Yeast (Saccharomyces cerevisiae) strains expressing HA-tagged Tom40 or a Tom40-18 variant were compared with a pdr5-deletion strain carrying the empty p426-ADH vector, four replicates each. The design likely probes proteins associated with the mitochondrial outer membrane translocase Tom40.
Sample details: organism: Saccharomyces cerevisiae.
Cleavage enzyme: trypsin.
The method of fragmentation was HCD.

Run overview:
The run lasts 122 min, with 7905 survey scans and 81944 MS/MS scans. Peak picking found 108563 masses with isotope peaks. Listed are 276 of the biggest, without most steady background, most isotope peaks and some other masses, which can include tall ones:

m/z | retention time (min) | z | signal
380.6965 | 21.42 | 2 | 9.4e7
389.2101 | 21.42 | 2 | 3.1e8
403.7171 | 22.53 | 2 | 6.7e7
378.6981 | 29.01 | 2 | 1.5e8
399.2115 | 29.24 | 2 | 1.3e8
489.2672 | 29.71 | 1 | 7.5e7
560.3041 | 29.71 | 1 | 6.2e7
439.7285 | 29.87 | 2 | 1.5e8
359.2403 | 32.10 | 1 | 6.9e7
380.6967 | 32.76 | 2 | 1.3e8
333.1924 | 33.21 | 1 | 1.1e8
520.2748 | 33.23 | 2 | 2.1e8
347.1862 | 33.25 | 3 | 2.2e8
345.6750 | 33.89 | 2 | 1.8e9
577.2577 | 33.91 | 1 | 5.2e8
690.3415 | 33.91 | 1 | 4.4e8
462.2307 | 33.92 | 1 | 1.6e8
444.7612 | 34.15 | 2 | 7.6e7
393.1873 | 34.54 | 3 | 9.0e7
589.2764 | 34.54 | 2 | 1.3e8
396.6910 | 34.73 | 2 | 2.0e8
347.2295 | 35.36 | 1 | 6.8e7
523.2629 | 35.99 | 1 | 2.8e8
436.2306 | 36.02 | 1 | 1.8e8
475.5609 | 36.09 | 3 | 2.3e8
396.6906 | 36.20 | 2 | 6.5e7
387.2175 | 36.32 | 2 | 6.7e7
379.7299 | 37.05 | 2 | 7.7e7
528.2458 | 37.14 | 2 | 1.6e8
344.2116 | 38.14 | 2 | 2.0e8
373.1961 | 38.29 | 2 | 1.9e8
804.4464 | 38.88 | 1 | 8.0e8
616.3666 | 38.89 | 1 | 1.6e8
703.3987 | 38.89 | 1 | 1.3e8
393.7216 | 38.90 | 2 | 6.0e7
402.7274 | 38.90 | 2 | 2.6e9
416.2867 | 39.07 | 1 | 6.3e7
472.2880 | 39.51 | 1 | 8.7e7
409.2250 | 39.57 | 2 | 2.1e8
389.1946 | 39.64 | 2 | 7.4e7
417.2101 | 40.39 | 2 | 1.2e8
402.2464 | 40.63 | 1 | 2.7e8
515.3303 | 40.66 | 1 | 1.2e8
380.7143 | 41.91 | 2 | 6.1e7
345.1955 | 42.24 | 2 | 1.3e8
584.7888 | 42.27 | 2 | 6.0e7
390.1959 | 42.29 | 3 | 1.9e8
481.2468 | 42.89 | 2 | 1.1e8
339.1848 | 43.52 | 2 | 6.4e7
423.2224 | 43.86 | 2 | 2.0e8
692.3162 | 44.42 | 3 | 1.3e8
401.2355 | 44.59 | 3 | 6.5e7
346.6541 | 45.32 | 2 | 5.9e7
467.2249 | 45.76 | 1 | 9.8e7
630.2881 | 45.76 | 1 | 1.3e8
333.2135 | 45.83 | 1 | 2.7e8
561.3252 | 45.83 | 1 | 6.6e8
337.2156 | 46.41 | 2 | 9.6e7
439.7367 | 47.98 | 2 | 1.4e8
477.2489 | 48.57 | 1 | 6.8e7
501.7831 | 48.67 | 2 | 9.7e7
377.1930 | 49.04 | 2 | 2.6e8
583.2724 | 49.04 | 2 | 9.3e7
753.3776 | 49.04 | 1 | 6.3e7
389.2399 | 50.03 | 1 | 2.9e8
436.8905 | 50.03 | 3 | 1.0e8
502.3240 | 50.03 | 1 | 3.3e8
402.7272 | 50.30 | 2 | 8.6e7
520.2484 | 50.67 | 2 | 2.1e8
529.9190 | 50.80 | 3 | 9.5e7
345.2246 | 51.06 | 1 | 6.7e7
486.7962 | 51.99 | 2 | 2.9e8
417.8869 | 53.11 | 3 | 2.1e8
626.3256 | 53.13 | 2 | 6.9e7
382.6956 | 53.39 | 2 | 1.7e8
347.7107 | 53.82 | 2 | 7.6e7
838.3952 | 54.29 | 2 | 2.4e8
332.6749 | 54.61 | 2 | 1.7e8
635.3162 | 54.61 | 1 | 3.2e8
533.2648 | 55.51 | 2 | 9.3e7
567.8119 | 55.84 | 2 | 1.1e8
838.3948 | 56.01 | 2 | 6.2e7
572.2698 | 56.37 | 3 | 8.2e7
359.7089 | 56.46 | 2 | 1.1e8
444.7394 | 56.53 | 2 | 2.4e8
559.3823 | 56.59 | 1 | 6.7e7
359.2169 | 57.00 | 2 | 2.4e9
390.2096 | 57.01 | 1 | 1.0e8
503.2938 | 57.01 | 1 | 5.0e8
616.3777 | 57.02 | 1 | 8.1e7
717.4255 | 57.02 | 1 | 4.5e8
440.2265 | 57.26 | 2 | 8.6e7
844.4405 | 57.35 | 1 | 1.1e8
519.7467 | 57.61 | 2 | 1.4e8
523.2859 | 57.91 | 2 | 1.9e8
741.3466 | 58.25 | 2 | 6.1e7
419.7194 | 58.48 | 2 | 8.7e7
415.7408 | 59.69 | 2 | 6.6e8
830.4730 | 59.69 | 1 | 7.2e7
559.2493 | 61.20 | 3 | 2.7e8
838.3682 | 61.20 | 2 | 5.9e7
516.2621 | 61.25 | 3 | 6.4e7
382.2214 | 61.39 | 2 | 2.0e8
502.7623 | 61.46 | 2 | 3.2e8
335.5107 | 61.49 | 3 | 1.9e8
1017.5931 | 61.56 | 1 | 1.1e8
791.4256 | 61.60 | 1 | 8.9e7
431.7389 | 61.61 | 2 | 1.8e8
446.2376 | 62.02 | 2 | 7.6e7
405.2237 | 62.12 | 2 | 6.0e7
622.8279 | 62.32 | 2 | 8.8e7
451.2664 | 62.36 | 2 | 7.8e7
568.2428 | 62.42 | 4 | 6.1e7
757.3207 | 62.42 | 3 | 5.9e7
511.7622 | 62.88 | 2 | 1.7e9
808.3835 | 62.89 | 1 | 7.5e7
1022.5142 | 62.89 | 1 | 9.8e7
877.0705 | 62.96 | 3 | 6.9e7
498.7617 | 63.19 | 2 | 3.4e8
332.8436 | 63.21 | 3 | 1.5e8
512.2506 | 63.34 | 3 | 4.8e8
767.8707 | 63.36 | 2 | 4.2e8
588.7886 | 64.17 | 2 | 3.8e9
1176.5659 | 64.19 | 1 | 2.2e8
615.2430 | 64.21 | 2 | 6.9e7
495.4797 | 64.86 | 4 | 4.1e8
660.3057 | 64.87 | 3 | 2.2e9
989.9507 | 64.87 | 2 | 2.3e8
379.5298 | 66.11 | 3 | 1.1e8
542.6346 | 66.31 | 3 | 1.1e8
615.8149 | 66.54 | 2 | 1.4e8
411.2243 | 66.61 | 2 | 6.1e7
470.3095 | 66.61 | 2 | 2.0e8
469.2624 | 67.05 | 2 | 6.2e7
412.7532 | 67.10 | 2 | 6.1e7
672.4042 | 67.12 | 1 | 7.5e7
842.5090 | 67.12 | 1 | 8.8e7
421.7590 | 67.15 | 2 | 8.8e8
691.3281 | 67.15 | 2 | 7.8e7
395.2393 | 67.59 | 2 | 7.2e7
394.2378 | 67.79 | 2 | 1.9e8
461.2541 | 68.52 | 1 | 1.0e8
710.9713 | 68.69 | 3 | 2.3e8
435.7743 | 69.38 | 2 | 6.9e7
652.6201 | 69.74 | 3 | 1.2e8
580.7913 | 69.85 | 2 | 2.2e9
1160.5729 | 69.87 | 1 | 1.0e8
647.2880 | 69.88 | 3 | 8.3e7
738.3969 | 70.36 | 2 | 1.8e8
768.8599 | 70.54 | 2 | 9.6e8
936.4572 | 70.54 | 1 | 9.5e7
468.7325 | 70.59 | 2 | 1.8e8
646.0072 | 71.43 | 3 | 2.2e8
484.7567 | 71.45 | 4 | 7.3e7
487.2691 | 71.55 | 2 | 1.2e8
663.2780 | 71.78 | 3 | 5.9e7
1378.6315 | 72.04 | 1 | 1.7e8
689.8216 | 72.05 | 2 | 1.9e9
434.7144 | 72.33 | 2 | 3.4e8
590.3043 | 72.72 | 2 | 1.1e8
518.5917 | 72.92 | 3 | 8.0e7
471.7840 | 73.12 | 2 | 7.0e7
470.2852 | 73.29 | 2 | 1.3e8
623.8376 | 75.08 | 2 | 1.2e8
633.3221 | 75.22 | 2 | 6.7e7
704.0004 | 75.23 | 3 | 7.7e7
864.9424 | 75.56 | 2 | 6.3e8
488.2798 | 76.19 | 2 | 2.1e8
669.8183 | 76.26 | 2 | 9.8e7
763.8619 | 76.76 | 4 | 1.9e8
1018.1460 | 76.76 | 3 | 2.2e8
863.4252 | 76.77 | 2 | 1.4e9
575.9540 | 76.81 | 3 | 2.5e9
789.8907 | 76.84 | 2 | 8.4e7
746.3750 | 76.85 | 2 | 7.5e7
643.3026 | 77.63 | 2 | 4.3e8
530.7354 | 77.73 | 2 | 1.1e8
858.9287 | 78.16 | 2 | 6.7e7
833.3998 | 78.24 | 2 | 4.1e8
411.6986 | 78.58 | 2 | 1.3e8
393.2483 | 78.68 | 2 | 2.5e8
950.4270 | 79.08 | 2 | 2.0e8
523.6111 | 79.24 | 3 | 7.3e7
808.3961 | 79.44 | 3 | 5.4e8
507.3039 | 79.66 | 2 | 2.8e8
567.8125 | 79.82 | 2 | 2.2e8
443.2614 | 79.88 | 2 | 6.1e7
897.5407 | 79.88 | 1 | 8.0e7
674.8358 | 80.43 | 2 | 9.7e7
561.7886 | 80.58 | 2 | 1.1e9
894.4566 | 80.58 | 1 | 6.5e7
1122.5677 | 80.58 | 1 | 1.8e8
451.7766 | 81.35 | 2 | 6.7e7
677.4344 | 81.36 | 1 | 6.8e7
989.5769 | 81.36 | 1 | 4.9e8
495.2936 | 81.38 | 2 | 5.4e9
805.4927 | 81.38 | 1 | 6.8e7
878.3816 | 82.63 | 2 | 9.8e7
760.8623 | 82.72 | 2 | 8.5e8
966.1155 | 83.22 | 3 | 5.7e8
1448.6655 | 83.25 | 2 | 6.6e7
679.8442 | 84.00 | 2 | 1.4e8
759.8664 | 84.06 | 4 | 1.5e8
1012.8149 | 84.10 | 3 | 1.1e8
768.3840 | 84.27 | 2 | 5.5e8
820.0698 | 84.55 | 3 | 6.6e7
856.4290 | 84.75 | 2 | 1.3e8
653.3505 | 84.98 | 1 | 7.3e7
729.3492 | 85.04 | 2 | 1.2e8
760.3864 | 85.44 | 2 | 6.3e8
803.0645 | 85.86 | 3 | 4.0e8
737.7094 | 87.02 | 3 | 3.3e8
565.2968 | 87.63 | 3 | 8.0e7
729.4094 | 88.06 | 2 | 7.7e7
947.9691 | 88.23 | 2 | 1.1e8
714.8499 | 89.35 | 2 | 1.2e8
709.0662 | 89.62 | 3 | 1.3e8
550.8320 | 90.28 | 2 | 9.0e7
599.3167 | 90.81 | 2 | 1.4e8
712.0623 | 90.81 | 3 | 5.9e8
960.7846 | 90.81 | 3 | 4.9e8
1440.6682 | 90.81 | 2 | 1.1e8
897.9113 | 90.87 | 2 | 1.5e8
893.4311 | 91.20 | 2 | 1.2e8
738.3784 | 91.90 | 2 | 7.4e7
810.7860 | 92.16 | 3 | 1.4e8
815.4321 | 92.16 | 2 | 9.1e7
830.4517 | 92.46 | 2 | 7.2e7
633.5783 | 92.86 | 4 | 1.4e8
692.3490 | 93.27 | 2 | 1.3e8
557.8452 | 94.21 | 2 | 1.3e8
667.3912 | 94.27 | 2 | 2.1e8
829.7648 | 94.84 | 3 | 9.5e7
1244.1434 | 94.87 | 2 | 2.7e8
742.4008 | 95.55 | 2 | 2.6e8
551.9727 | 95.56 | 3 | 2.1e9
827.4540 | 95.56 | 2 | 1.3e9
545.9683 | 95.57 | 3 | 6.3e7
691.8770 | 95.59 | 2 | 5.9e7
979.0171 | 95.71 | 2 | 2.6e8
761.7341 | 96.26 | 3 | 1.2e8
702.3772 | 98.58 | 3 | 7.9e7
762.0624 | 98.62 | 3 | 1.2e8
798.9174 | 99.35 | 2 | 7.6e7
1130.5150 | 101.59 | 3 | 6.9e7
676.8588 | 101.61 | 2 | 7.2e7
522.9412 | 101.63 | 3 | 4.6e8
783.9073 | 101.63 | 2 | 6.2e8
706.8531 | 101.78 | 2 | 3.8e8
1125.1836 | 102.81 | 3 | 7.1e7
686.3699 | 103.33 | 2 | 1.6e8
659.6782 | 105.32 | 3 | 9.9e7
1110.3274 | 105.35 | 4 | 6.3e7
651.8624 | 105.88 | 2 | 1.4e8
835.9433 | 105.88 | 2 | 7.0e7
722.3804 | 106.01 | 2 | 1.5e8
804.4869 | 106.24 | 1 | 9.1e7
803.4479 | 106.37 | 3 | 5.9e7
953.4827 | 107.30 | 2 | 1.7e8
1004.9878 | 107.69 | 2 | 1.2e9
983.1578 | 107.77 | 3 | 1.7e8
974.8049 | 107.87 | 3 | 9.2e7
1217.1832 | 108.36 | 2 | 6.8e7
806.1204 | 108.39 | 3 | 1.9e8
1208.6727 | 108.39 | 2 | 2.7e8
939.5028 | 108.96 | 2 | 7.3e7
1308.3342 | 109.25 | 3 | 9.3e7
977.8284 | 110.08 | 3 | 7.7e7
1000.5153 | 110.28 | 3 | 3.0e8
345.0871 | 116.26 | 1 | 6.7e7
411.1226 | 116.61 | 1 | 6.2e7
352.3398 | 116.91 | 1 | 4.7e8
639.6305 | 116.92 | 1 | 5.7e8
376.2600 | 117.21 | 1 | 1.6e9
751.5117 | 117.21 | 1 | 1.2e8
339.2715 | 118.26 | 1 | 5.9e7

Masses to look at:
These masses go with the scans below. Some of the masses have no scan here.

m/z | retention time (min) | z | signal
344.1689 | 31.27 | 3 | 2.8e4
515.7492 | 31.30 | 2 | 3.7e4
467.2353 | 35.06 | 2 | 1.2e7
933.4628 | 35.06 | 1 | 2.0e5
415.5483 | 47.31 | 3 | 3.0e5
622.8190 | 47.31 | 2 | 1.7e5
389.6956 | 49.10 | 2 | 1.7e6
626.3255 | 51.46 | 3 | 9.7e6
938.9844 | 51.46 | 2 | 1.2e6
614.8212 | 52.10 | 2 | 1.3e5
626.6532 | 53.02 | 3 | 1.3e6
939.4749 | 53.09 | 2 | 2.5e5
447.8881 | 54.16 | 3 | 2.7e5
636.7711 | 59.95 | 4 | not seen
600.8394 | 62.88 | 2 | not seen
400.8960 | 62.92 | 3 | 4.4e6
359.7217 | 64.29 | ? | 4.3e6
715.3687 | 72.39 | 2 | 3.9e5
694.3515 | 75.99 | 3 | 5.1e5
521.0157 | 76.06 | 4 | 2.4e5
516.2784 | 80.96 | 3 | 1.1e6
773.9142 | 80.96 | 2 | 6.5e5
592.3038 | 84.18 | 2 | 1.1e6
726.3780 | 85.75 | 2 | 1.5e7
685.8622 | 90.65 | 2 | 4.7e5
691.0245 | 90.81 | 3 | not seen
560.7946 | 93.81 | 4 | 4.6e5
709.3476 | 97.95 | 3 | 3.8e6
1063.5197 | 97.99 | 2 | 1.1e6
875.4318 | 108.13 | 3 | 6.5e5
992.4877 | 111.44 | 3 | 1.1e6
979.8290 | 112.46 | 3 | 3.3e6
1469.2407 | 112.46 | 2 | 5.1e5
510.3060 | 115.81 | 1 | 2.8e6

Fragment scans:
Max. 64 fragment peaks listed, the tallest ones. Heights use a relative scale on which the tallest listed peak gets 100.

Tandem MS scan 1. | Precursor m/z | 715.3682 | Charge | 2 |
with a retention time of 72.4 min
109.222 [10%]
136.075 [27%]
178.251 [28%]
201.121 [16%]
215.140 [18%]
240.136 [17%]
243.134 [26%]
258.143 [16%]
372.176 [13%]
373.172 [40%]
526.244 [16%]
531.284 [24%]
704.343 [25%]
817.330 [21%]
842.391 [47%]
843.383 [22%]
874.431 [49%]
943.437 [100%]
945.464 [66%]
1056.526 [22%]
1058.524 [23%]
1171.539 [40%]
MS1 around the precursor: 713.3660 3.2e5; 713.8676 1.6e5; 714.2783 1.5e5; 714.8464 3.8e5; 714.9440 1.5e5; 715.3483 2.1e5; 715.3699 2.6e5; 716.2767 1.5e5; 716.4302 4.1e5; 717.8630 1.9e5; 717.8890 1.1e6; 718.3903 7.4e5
Candidate: LEELAGINQEASR - very likely
Annotated peaks: {"215.140": "a2+", "243.134": "b2+", "372.176": "b3+", "704.343": "y6+", "874.431": "y8+", "945.464": "y9+"}

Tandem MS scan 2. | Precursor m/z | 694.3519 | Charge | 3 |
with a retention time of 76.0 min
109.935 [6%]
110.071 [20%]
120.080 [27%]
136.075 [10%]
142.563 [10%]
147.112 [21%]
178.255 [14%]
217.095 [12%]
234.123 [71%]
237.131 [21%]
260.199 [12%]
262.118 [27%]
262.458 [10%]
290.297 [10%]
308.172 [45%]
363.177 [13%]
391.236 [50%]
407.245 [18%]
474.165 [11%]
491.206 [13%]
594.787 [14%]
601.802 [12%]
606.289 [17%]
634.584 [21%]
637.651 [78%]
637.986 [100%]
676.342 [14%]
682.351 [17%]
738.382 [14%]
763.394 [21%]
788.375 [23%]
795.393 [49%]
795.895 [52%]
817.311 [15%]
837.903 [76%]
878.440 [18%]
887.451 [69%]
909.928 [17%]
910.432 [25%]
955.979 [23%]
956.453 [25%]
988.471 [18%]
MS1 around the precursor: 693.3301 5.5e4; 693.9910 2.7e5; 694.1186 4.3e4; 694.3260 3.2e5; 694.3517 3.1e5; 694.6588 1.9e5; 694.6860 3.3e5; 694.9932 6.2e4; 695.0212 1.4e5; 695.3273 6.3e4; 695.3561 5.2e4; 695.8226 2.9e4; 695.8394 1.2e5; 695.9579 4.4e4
Candidate: AVHVVNVLGGREEDGWSEK - very likely
Annotated peaks: {"110.071": "Imm-H", "147.112": "y1+", "308.172": "b3+", "407.245": "b4+", "606.289": "y5+", "637.651": "y17+++", "637.986": "y17+++ isotope", "738.382": "b14++", "788.375": "y14++", "837.903": "y15++", "878.440": "y16-H2O++", "887.451": "y16++", "955.979": "y17++"}

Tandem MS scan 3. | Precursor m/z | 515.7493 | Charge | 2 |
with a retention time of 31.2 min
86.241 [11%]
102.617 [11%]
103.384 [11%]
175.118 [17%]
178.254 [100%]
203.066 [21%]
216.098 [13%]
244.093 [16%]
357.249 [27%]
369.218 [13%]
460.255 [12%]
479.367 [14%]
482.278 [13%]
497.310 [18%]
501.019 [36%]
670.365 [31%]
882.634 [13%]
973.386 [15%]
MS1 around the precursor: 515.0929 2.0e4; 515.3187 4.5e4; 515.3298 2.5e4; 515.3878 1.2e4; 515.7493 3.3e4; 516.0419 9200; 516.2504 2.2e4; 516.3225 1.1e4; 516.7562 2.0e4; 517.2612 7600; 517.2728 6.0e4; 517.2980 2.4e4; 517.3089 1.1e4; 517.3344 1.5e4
Candidate: SDSASTAHVR - very likely
Annotated peaks: {"175.118": "y1+", "203.066": "b2+", "482.278": "y4+", "670.365": "y6+"}

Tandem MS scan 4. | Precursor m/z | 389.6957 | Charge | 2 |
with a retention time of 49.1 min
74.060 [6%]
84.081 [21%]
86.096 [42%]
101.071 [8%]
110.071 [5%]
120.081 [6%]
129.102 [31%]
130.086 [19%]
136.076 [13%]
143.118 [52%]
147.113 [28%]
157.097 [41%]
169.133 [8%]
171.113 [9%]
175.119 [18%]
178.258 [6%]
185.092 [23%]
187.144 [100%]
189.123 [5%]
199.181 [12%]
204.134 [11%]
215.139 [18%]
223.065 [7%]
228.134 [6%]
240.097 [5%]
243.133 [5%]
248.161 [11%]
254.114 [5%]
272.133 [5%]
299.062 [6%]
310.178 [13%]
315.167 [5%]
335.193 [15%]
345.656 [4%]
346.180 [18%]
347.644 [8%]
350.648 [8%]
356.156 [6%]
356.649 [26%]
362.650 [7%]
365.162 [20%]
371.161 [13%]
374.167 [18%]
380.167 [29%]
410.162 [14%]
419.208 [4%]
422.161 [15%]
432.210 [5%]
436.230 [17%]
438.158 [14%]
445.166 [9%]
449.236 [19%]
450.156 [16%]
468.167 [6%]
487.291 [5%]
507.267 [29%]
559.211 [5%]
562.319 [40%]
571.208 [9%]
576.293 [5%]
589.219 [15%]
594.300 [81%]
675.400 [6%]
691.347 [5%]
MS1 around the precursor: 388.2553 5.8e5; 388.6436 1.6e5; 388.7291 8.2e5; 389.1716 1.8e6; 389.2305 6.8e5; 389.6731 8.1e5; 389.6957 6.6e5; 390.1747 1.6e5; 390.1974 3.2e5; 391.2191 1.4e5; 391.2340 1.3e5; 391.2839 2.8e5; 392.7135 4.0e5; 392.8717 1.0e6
Candidate: SPSAFNR - near certain
Annotated peaks: {"120.081": "Imm-F", "157.097": "a2+", "175.119": "y1+", "185.092": "b2+", "254.114": "b3-H2O+", "272.133": "y2-NH3+", "346.180": "y6++", "419.208": "y3-NH3+", "436.230": "y3+", "507.267": "y4+", "576.293": "y5-H2O+", "594.300": "y5+", "691.347": "y6+"}

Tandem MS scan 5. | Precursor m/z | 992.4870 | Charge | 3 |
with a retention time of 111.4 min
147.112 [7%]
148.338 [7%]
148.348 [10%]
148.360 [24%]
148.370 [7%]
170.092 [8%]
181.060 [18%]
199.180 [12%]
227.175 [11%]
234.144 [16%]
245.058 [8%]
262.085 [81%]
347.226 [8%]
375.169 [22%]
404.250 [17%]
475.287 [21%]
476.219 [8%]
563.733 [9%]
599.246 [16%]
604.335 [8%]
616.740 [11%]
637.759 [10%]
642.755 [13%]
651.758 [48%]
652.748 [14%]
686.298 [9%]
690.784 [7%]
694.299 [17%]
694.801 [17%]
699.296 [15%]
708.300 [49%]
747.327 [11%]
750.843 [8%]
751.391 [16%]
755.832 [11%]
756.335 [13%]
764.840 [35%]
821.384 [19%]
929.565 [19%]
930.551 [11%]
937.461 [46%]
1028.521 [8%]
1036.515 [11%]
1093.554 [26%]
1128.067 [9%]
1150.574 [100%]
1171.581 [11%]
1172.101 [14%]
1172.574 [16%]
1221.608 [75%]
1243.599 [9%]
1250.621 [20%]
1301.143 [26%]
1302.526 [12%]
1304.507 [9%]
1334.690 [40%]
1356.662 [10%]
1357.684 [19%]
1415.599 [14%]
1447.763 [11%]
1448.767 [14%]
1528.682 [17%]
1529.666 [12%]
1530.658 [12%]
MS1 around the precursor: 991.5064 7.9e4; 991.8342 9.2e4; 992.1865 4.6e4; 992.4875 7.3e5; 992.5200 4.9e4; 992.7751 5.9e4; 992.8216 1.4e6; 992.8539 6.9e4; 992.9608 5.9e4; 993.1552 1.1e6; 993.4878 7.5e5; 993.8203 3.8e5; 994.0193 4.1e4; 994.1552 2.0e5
Candidate: NM[+15.9949]ITGTSQADC[+71.0371]AILIIAGGVGEFEAGISK with a sodium ion in place of a proton (+21.982 Da) (unlocalised) - toss-up
Annotated peaks: {"147.112": "y1+", "199.180": "int IL-CO", "227.175": "int IL", "234.144": "y2+", "245.058": "b2-NH3+", "262.085": "b2+", "347.226": "y3+", "375.169": "b3+", "404.250": "y4+", "475.287": "y5+", "476.219": "b4+", "604.335": "y6+", "751.391": "y7+", "937.461": "y9+", "1028.521": "y20++", "1093.554": "y11+", "1128.067": "y22++", "1150.574": "y12+", "1171.581": "y23++", "1221.608": "y13+", "1250.621": "y25++", "1301.143": "y26++", "1334.690": "y14+", "1357.684": "y27++", "1415.599": "b13+", "1447.763": "y15+", "1448.767": "y15+ isotope", "1528.682": "b14+"}

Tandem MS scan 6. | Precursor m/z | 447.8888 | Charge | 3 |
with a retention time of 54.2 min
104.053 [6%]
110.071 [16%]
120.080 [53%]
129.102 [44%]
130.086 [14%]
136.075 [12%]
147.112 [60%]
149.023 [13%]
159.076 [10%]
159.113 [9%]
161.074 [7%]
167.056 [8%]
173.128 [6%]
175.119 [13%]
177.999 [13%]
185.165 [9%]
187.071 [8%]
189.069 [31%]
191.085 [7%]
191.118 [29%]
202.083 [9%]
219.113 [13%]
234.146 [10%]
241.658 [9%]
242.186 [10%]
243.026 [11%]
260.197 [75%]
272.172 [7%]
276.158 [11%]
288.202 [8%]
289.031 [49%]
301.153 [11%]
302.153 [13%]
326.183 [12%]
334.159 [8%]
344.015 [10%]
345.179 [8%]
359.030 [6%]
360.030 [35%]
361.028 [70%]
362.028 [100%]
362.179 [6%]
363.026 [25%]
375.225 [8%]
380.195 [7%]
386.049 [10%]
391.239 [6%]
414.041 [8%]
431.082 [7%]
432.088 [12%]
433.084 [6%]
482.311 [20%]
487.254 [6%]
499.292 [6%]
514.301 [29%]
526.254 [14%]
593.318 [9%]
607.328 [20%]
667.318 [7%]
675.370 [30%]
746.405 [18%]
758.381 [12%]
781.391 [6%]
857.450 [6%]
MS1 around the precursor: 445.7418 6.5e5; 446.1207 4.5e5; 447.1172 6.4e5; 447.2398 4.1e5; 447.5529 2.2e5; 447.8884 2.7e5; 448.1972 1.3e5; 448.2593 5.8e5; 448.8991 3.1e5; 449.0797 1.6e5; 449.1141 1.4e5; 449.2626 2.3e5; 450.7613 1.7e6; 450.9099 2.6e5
Candidate: unassigned

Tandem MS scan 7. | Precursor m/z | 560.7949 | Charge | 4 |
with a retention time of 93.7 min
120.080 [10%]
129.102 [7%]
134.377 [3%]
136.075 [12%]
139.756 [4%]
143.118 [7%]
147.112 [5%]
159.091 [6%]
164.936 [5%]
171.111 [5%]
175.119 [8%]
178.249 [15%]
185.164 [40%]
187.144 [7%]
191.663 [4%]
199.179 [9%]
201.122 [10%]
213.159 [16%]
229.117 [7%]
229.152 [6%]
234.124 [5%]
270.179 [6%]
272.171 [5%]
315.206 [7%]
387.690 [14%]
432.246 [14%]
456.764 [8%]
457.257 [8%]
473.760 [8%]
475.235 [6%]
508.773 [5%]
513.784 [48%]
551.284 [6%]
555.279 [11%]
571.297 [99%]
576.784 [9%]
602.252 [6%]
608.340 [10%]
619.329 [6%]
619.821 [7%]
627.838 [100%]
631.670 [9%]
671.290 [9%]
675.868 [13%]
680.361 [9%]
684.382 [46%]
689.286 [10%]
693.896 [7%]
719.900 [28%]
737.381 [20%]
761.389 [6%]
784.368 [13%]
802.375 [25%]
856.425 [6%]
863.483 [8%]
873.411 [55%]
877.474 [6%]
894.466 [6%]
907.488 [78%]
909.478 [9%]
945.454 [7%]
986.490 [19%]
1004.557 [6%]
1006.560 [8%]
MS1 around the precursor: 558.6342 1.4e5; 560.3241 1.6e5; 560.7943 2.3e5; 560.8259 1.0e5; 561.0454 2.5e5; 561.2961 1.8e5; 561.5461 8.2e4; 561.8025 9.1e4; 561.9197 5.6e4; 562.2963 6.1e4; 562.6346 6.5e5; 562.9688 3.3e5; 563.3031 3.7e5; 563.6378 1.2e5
Candidate: TTFHDSLALLDNFHSLRPR - near certain
Annotated peaks: {"120.080": "Imm-F", "175.119": "y1+", "201.122": "int SL", "229.117": "int LD", "272.171": "y2+", "456.764": "y7++", "513.784": "y8++", "571.297": "y9++", "602.252": "b5+", "619.329": "y10-NH3++", "627.838": "y10++", "675.868": "y11-NH3++", "684.382": "y11++", "689.286": "b6+", "719.900": "y12++", "784.368": "b7-H2O+", "802.375": "b7+", "873.411": "b8+", "877.474": "y15++", "986.490": "b9+"}

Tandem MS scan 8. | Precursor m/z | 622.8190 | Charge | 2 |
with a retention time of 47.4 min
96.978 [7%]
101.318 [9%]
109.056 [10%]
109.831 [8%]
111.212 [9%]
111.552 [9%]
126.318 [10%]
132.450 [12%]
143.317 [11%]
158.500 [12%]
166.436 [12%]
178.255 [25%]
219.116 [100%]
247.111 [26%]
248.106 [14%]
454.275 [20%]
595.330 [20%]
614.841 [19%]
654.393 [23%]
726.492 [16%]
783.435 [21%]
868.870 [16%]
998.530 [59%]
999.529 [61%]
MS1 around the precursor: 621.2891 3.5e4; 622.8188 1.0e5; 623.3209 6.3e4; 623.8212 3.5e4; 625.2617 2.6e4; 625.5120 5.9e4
Candidate: M[+15.9949]VSQETVAHVK - very likely
Annotated peaks: {"219.116": "a2+", "247.111": "b2+", "454.275": "y4+", "654.393": "y6+", "783.435": "y7+", "998.530": "y9+", "999.529": "y9+ isotope"}

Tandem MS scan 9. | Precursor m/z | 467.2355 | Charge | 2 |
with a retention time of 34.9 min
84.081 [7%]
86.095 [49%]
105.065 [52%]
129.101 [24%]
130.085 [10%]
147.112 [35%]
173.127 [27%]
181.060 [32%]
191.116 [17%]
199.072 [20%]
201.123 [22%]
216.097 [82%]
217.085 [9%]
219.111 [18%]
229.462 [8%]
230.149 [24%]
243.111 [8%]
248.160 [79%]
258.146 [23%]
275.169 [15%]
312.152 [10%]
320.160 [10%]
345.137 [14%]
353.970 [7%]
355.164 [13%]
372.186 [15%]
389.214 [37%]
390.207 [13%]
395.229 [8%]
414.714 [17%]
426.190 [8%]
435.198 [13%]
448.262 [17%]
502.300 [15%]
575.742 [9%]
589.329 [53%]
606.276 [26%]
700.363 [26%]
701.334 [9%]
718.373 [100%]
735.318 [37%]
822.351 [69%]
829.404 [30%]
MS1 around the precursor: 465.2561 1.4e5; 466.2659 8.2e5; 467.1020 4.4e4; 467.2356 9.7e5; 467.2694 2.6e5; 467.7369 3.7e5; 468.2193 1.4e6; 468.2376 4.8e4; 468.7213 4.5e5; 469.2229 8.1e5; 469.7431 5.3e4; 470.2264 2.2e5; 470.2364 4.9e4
Candidate: SQESINQK - near certain
Annotated peaks: {"84.081": "Imm-K-NH3", "86.095": "Imm-L/I", "129.101": "y1-H2O+", "130.085": "y1-NH3+", "147.112": "y1+", "173.127": "int SI-CO", "199.072": "b2-NH3+", "201.123": "int SI", "216.097": "b2+", "258.146": "y2-NH3+", "275.169": "y2+", "345.137": "b3+", "372.186": "y3-NH3+", "389.214": "y3+", "414.714": "y7-H2O++", "502.300": "y4+", "589.329": "y5+", "700.363": "y6-H2O+", "718.373": "y6+", "829.404": "y7-NH3+"}

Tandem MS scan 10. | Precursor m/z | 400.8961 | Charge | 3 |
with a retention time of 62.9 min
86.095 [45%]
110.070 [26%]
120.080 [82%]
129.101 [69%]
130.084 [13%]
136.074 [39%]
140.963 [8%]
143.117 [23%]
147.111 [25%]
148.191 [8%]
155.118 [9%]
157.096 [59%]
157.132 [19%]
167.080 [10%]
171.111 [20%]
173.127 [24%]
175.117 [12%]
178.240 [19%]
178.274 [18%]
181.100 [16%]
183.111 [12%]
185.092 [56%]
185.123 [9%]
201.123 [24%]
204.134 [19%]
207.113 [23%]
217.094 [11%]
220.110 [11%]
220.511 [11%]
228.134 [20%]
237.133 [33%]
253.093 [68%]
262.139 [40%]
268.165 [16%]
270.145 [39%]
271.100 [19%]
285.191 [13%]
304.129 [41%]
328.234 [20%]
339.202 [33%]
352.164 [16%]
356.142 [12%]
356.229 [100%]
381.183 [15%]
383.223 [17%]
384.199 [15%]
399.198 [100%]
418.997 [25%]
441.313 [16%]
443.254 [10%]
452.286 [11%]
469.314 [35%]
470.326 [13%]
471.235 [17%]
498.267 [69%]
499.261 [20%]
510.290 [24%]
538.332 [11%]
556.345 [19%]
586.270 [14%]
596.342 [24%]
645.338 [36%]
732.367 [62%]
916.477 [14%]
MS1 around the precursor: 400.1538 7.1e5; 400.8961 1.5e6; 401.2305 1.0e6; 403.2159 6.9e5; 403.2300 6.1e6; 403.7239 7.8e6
Candidate: KGVAISFVHDK - near certain
Annotated peaks: {"86.095": "Imm-L/I", "110.070": "Imm-H", "120.080": "Imm-F", "129.101": "y1-H2O+", "130.084": "y1-NH3+", "143.117": "int VA-CO", "147.111": "y1+", "157.096": "int GV", "171.111": "int VA", "173.127": "int IS-CO", "183.111": "int IS-H2O", "201.123": "int IS", "228.134": "int GVA", "237.133": "int VH", "253.093": "int HD", "262.139": "y2+", "268.165": "b3-NH3+", "285.191": "b3+", "328.234": "a4+", "339.202": "b4-NH3+", "352.164": "int VHD", "356.229": "b4+", "381.183": "y3-H2O+", "399.198": "y3+", "452.286": "b5-NH3+", "469.314": "b5+", "471.235": "int SFVH", "498.267": "y4+", "538.332": "b6-H2O+", "556.345": "b6+", "645.338": "y5+", "732.367": "y6+", "916.477": "y8+"}

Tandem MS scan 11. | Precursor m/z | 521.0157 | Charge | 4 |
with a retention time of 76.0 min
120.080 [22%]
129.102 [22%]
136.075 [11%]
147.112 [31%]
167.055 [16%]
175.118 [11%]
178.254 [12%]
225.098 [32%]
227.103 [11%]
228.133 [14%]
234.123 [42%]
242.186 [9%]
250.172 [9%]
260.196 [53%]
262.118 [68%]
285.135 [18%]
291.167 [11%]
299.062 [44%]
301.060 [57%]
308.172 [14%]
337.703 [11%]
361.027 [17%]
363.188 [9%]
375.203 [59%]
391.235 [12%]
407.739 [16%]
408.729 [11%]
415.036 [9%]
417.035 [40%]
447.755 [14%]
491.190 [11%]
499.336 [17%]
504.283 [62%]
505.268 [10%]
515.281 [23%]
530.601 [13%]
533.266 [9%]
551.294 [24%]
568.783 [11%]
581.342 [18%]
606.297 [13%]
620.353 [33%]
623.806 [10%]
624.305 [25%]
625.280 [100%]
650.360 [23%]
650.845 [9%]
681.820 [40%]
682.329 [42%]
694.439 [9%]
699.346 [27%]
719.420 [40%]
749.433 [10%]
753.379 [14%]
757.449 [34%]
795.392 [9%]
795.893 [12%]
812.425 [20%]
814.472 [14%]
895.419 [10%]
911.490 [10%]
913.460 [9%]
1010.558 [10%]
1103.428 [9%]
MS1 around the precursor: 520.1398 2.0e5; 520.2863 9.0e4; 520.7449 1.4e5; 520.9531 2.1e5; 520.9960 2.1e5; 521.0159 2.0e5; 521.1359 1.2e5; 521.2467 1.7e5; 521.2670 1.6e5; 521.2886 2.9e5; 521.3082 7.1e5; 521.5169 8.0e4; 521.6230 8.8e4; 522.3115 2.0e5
Same neutral mass as scan 2, in a different charge state and at about the same time. The peaks in common include that scan's b3+, y1+ and y5+.
Candidate: AVHVVNVLGGREEDGWSEK - very likely
Annotated peaks: {"129.102": "y1-H2O+", "147.112": "y1+", "308.172": "b3+", "363.188": "y3+", "606.297": "y5+", "620.353": "b6+", "625.280": "y11++", "681.820": "y12++", "719.420": "b7+"}

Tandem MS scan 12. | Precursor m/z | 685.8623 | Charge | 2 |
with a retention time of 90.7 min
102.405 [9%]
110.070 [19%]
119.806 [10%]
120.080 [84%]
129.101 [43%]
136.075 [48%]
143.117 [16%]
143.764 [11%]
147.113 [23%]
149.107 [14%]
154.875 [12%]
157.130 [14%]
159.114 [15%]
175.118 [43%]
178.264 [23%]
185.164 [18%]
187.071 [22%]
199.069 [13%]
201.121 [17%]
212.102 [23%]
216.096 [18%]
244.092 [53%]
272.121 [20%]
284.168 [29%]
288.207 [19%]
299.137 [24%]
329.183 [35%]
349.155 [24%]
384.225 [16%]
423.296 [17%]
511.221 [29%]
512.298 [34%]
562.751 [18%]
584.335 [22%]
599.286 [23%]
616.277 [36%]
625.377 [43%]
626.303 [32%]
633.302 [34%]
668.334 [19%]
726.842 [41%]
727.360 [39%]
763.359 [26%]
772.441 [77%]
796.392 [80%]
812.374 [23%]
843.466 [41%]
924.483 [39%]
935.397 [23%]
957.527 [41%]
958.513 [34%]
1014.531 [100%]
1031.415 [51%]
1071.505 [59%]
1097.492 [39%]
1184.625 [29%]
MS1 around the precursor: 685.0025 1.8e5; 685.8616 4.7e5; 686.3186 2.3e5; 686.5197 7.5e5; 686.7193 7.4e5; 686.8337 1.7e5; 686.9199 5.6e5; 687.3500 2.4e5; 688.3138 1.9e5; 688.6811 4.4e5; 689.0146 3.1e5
Candidate: GEGLGNAFLSHIR - near certain
Annotated peaks: {"110.070": "Imm-H", "120.080": "Imm-F", "175.118": "y1+", "187.071": "b2+", "216.096": "a3+", "244.092": "b3+", "288.207": "y2+", "511.221": "b6-NH3+", "512.298": "y4+", "599.286": "b7+", "625.377": "y5+", "772.441": "y6+", "957.527": "y8+", "1014.531": "y9+"}

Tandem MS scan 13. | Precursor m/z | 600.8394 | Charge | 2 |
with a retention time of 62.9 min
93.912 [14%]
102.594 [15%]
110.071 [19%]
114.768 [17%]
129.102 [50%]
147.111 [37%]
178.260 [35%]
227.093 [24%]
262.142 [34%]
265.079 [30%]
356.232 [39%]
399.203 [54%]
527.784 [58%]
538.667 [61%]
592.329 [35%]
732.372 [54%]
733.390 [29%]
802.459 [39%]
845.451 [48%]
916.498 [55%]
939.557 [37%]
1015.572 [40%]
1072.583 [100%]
Same neutral mass as scan 10, at another charge and at about the same time. The peaks in common include that scan's b4+, y1+, y2+, y3+, y6+ and y8+.
Candidate: KGVAISFVHDK - near certain
Annotated peaks: {"110.071": "Imm-H", "129.102": "y1-H2O+", "147.111": "y1+", "262.142": "y2+", "356.232": "b4+", "399.203": "y3+", "527.784": "b10++", "592.329": "precursor-NH3++", "732.372": "y6+", "845.451": "y7+", "916.498": "y8+", "939.557": "b9+", "1015.572": "y9+", "1072.583": "y10+"}

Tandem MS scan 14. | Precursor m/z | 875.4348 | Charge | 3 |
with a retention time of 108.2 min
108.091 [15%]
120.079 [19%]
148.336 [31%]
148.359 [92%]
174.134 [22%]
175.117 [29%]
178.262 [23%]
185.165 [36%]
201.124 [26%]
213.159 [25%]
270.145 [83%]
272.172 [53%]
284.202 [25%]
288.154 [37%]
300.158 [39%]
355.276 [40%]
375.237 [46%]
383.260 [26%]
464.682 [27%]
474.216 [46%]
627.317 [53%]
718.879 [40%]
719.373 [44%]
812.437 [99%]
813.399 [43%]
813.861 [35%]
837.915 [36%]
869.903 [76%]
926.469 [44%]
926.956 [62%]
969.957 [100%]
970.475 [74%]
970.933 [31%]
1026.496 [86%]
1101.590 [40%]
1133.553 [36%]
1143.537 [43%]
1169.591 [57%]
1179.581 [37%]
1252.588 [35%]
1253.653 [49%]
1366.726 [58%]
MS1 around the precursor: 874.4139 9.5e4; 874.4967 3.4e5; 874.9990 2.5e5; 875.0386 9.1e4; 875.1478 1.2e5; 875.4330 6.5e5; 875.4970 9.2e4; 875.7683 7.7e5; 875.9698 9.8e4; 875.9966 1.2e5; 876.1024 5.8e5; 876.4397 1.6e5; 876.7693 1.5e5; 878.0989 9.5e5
Candidate: SSLADVLSILAM[+15.9949]TYSEN[+0.9840]GKHDSLR - likely
Annotated peaks: {"175.117": "y1+", "270.145": "b3-H2O+", "288.154": "b3+", "375.237": "y3+", "474.216": "b5+", "627.317": "y5+", "812.437": "y7+", "869.903": "y15++", "969.957": "y17++", "1026.496": "y18++", "1133.553": "y20++", "1143.537": "y10+"}

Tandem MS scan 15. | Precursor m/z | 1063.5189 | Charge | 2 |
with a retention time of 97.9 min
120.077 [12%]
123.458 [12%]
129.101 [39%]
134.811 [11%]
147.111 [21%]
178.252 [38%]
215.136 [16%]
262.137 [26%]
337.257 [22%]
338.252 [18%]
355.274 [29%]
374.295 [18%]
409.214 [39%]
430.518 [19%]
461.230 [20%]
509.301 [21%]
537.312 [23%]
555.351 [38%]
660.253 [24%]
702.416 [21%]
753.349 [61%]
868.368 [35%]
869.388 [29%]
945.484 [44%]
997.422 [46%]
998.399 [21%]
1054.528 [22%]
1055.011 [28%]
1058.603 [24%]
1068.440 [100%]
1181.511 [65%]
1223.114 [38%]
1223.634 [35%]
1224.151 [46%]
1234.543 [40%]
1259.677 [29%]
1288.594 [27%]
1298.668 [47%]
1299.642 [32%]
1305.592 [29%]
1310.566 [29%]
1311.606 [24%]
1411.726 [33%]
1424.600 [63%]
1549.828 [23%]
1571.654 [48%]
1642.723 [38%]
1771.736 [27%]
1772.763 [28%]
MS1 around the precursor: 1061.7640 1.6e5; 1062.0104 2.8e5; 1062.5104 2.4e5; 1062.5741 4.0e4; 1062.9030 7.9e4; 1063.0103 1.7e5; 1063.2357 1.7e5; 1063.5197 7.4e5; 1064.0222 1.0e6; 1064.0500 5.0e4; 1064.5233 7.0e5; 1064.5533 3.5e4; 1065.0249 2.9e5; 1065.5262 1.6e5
Candidate: KLIEAFNEIAEDSEQFDK - near certain
Annotated peaks: {"129.101": "y1-H2O+", "147.111": "y1+", "262.137": "y2+", "337.257": "b3-H2O+", "355.274": "b3+", "409.214": "y3+", "555.351": "b5+", "702.416": "b6+", "753.349": "y6+", "868.368": "y7+", "997.422": "y8+", "1054.528": "precursor-H2O++", "1055.011": "precursor-NH3++", "1058.603": "b9+", "1068.440": "y9+", "1181.511": "y10+", "1310.566": "y11+", "1424.600": "y12+", "1642.723": "y14+", "1771.736": "y15+"}

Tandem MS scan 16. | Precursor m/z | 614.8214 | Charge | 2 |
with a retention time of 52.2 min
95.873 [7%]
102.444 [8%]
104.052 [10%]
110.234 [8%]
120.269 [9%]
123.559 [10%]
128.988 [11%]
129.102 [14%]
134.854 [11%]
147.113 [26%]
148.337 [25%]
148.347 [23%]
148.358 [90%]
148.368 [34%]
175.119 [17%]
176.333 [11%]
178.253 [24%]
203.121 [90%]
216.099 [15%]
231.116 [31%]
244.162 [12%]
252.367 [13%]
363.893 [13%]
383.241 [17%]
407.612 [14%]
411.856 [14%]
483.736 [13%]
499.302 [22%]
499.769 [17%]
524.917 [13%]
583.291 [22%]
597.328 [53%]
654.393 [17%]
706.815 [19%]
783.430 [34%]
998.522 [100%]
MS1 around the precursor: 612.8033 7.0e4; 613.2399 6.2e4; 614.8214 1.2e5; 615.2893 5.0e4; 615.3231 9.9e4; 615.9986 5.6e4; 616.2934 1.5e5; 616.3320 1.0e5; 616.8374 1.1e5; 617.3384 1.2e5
Against scan 8, the neutral mass is about 16.00 Da lighter. The peaks in common include scan 8's y6+, y7+ and y9+. Shifted by that mass: scan 8's b2+ to 231.116.
Candidate: MVSQETVAHVK - near certain
Annotated peaks: {"104.052": "Imm-M", "129.102": "y1-H2O+", "147.113": "y1+", "203.121": "a2+", "231.116": "b2+", "383.241": "y3+", "499.769": "y9++", "654.393": "y6+", "783.430": "y7+", "998.522": "y9+"}

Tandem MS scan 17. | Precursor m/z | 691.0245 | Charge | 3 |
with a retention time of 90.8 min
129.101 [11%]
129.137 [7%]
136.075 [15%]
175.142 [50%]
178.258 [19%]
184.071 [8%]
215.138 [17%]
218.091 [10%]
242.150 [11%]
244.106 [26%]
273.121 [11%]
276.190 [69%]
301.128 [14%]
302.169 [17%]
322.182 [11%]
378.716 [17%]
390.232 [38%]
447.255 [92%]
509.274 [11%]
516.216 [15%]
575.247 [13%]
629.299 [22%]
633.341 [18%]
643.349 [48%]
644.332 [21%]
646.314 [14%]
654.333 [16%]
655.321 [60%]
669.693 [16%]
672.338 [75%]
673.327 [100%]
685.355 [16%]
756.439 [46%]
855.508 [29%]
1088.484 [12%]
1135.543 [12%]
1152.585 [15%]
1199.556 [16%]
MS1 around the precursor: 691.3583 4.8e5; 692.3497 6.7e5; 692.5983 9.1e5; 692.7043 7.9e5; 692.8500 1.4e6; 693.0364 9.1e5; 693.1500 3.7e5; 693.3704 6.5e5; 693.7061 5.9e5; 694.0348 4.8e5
Candidate: RSTVAQLVQTLEQHDAM[+15.9949]K - toss-up
Annotated peaks: {"129.101": "y1-H2O+", "322.182": "b6++", "378.716": "b7++", "643.349": "b6+", "669.693": "precursor-CH4SO+++", "685.355": "precursor-NH3+++", "756.439": "b7+", "855.508": "b8+", "1088.484": "y9+", "1199.556": "y10-NH3+"}

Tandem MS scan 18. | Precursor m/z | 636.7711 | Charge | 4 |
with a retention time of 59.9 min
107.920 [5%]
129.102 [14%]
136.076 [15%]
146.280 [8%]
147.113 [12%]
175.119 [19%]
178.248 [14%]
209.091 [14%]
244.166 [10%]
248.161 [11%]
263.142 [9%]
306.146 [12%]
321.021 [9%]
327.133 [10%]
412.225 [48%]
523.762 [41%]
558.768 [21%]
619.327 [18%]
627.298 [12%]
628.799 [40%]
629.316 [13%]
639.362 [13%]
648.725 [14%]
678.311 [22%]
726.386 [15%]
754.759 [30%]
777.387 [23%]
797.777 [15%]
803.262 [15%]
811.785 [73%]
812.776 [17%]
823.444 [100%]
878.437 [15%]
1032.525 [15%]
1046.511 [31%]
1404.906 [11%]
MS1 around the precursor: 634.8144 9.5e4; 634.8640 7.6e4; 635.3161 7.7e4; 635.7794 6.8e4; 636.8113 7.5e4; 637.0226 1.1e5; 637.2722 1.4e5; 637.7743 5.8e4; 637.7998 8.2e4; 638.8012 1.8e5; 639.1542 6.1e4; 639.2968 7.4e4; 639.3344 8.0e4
Candidate: DADSHSDNDHDSPDNVPSDVHLR - very likely
Annotated peaks: {"175.119": "y1+", "327.133": "int PDN", "412.225": "y7++", "639.362": "y5+", "648.725": "b12++", "726.386": "y6+", "754.759": "b14++", "803.262": "b15-NH3++", "811.785": "b15++", "823.444": "y7+"}

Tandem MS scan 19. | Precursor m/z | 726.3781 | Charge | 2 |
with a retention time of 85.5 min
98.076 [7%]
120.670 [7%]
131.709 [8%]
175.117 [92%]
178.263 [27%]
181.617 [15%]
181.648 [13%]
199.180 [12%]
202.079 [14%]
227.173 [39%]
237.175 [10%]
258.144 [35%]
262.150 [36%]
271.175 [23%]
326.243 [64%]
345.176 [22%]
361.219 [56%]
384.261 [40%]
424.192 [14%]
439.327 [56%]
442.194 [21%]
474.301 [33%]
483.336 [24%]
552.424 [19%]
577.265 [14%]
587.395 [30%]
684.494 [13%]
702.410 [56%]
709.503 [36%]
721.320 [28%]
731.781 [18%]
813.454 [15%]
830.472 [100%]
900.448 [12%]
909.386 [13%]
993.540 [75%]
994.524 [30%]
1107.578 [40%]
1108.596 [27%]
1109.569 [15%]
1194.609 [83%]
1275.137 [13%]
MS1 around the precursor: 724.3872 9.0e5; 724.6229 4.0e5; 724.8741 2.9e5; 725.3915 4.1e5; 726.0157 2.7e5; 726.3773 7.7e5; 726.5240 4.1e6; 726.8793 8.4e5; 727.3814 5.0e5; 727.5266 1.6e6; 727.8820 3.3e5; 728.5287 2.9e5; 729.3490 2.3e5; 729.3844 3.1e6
Candidate: SGISNYQDLIVSR - near certain
Annotated peaks: {"175.117": "y1+", "199.180": "int LI-CO", "227.173": "int LI", "258.144": "b3+", "262.150": "y2+", "326.243": "int LIV", "345.176": "b4+", "361.219": "y3+", "442.194": "b5-NH3+", "474.301": "y4+", "587.395": "y5+", "702.410": "y6+", "813.454": "y7-NH3+", "830.472": "y7+", "993.540": "y8+", "1107.578": "y9+", "1194.609": "y10+"}

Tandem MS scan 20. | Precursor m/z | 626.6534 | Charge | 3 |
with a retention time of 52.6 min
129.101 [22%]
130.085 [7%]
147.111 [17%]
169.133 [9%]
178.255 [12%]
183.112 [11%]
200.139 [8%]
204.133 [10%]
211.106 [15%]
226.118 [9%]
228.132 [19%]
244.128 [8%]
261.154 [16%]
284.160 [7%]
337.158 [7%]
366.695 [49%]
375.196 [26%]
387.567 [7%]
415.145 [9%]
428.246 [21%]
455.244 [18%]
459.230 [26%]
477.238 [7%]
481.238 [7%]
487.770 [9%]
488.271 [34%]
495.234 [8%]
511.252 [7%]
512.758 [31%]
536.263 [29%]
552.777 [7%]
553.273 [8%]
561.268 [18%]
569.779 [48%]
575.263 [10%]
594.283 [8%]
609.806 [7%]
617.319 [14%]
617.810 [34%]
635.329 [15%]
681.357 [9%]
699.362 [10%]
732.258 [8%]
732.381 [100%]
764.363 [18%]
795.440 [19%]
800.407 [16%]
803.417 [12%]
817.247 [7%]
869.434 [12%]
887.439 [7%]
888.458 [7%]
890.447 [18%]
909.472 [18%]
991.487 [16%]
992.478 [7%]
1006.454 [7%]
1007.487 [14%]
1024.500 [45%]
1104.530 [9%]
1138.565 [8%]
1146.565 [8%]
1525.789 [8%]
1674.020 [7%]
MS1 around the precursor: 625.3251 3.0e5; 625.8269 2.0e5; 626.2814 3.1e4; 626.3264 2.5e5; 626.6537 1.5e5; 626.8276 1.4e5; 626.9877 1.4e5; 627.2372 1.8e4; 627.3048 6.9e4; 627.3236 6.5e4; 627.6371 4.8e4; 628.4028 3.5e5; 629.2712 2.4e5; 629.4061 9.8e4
Candidate: KN[+0.9840]ALPSSTSTSAPVSSTNK - very likely
Annotated peaks: {"129.101": "y1-H2O+", "130.085": "y1-NH3+", "147.111": "y1+", "226.118": "b2-H2O+", "244.128": "b2+", "261.154": "y2+", "366.695": "y7++", "428.246": "b4+", "536.263": "y5+", "617.319": "y6-H2O+", "635.329": "y6+", "681.357": "b7-H2O+", "699.362": "b7+", "732.381": "y7+", "800.407": "b8+", "803.417": "y8+", "869.434": "b9-H2O+", "887.439": "b9+", "890.447": "y9+", "991.487": "y10+", "1146.565": "b12+"}

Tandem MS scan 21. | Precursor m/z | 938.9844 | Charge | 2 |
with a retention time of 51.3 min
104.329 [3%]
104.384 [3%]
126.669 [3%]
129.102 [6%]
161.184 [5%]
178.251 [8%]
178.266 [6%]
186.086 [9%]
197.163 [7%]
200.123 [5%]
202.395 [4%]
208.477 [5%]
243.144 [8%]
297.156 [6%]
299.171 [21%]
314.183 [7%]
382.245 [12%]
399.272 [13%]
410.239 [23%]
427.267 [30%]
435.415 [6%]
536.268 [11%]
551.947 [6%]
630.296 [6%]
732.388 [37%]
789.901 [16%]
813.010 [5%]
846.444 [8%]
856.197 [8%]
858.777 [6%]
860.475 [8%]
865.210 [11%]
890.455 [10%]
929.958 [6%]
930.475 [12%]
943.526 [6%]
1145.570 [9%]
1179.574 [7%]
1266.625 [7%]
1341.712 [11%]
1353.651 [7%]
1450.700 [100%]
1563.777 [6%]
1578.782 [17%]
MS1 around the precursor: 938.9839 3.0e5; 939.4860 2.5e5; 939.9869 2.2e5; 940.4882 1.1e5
Compared with scan 20, the neutral mass is about 0.98 Da lighter. Recurring here: that scan's y5+, y7+ and y9+. Moved by the same mass: that scan's b2+ to 243.144, b4+ to 427.267, b12+ to 1145.570.
Candidate: KNALPSSTSTSAPVSSTNK - near certain
Annotated peaks: {"129.102": "y1-H2O+", "186.086": "int NA", "243.144": "b2+", "297.156": "b3-NH3+", "299.171": "int NAL", "314.183": "b3+", "399.272": "a4+", "410.239": "b4-NH3+", "427.267": "b4+", "536.268": "y5+", "732.388": "y7+", "890.455": "y9+", "930.475": "precursor-NH3++", "1145.570": "b12+", "1179.574": "y12+", "1266.625": "y13+", "1341.712": "b14+", "1353.651": "y14+", "1450.700": "y15+", "1563.777": "y16+"}

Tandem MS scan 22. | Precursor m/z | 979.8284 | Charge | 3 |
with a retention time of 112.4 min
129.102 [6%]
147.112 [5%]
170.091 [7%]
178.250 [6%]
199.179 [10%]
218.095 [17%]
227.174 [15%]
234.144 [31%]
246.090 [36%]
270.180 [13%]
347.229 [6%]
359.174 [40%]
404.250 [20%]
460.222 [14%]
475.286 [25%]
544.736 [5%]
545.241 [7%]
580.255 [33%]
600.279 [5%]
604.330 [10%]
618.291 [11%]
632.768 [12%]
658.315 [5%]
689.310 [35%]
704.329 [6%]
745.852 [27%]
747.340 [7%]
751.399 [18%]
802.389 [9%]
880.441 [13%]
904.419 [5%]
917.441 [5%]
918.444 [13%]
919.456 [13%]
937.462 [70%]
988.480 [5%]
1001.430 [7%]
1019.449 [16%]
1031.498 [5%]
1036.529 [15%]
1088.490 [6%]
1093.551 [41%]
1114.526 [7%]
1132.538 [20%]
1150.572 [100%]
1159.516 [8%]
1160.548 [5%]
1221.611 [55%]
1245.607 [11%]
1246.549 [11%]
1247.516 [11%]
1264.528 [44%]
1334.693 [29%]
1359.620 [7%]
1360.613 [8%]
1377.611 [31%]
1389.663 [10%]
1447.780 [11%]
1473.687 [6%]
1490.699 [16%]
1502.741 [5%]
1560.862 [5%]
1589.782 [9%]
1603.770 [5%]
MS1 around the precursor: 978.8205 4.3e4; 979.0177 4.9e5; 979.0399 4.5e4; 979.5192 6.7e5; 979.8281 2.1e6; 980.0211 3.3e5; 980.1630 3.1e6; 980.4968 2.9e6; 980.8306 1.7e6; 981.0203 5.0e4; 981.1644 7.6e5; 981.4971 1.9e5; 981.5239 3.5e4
Candidate: NMITGTSQADC[+71.0371]AILIIAGGVGEFEAGISK - very likely
Annotated peaks: {"129.102": "y1-H2O+", "147.112": "y1+", "199.179": "int IL-CO", "218.095": "a2+", "227.174": "int IL", "234.144": "y2+", "246.090": "b2+", "347.229": "y3+", "359.174": "b3+", "404.250": "y4+", "460.222": "b4+", "475.286": "y5+", "600.279": "b6-H2O+", "604.330": "y6+", "618.291": "b6+", "751.399": "y7+", "880.441": "y8+", "904.419": "b9+", "919.456": "y9-H2O+", "937.462": "y9+", "1001.430": "b10-H2O+", "1019.449": "b10+", "1036.529": "y10+", "1093.551": "y11+", "1150.572": "y12+", "1221.611": "y13+", "1264.528": "b12+", "1334.693": "y14+", "1377.611": "b13+", "1447.780": "y15+", "1490.699": "b14+", "1560.862": "y16+", "1603.770": "b15+"}

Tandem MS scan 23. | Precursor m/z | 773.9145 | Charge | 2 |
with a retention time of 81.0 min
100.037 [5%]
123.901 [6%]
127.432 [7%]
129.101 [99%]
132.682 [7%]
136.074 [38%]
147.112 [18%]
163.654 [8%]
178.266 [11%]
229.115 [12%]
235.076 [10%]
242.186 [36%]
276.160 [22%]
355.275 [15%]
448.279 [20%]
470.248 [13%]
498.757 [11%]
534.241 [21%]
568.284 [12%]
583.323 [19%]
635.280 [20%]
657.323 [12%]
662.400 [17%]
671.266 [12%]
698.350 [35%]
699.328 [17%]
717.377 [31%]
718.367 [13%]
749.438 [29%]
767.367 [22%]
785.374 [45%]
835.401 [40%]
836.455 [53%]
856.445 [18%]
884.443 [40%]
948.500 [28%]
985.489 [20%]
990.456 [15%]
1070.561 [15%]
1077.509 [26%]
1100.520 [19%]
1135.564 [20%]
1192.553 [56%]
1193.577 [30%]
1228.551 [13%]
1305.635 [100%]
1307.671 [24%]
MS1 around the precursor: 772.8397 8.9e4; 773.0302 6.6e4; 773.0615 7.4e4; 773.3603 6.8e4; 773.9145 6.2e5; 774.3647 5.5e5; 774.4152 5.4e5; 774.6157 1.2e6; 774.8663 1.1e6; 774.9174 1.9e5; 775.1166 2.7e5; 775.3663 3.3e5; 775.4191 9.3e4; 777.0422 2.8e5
Candidate: LKLDEISLTEEEK - near certain
Annotated peaks: {"129.101": "y1-H2O+", "147.112": "y1+", "242.186": "b2+", "276.160": "y2+", "355.275": "b3+", "534.241": "y4+", "635.280": "y5+", "717.377": "y12++", "835.401": "y7+", "948.500": "y8+", "1192.553": "y10+", "1305.635": "y11+"}

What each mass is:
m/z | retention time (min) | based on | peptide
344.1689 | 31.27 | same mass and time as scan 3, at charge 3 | SDSASTAHVR
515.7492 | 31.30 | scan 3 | SDSASTAHVR
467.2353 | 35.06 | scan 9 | SQESINQK
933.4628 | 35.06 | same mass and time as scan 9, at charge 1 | SQESINQK
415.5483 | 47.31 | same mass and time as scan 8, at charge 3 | M[+15.9949]VSQETVAHVK
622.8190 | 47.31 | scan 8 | M[+15.9949]VSQETVAHVK
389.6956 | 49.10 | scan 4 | SPSAFNR
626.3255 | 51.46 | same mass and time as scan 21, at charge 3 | KNALPSSTSTSAPVSSTNK
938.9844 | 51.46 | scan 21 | KNALPSSTSTSAPVSSTNK
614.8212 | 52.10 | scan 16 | MVSQETVAHVK
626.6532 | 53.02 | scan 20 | KN[+0.9840]ALPSSTSTSAPVSSTNK
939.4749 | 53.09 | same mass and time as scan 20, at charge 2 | KN[+0.9840]ALPSSTSTSAPVSSTNK
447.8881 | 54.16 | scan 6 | unknown
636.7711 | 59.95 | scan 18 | DADSHSDNDHDSPDNVPSDVHLR
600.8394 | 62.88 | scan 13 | KGVAISFVHDK
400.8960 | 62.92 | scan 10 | KGVAISFVHDK
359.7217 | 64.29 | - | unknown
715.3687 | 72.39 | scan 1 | LEELAGINQEASR
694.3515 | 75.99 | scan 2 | AVHVVNVLGGREEDGWSEK
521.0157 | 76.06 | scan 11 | AVHVVNVLGGREEDGWSEK
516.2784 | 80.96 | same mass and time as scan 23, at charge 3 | LKLDEISLTEEEK
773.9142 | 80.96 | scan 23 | LKLDEISLTEEEK
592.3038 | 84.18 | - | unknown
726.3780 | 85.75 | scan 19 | SGISNYQDLIVSR
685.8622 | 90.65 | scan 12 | GEGLGNAFLSHIR
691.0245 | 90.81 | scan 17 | RSTVAQLVQTLEQHDAM[+15.9949]K (uncertain)
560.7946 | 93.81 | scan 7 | TTFHDSLALLDNFHSLRPR
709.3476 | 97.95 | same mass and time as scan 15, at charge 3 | KLIEAFNEIAEDSEQFDK
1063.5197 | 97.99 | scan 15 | KLIEAFNEIAEDSEQFDK
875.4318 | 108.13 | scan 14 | SSLADVLSILAM[+15.9949]TYSEN[+0.9840]GKHDSLR (uncertain)
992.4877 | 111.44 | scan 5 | NM[+15.9949]ITGTSQADC[+71.0371]AILIIAGGVGEFEAGISK plus a sodium ion in place of a proton (+21.982 Da), site not determined (only a guess)
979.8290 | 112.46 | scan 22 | NMITGTSQADC[+71.0371]AILIIAGGVGEFEAGISK
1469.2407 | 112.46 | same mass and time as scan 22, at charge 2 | NMITGTSQADC[+71.0371]AILIIAGGVGEFEAGISK
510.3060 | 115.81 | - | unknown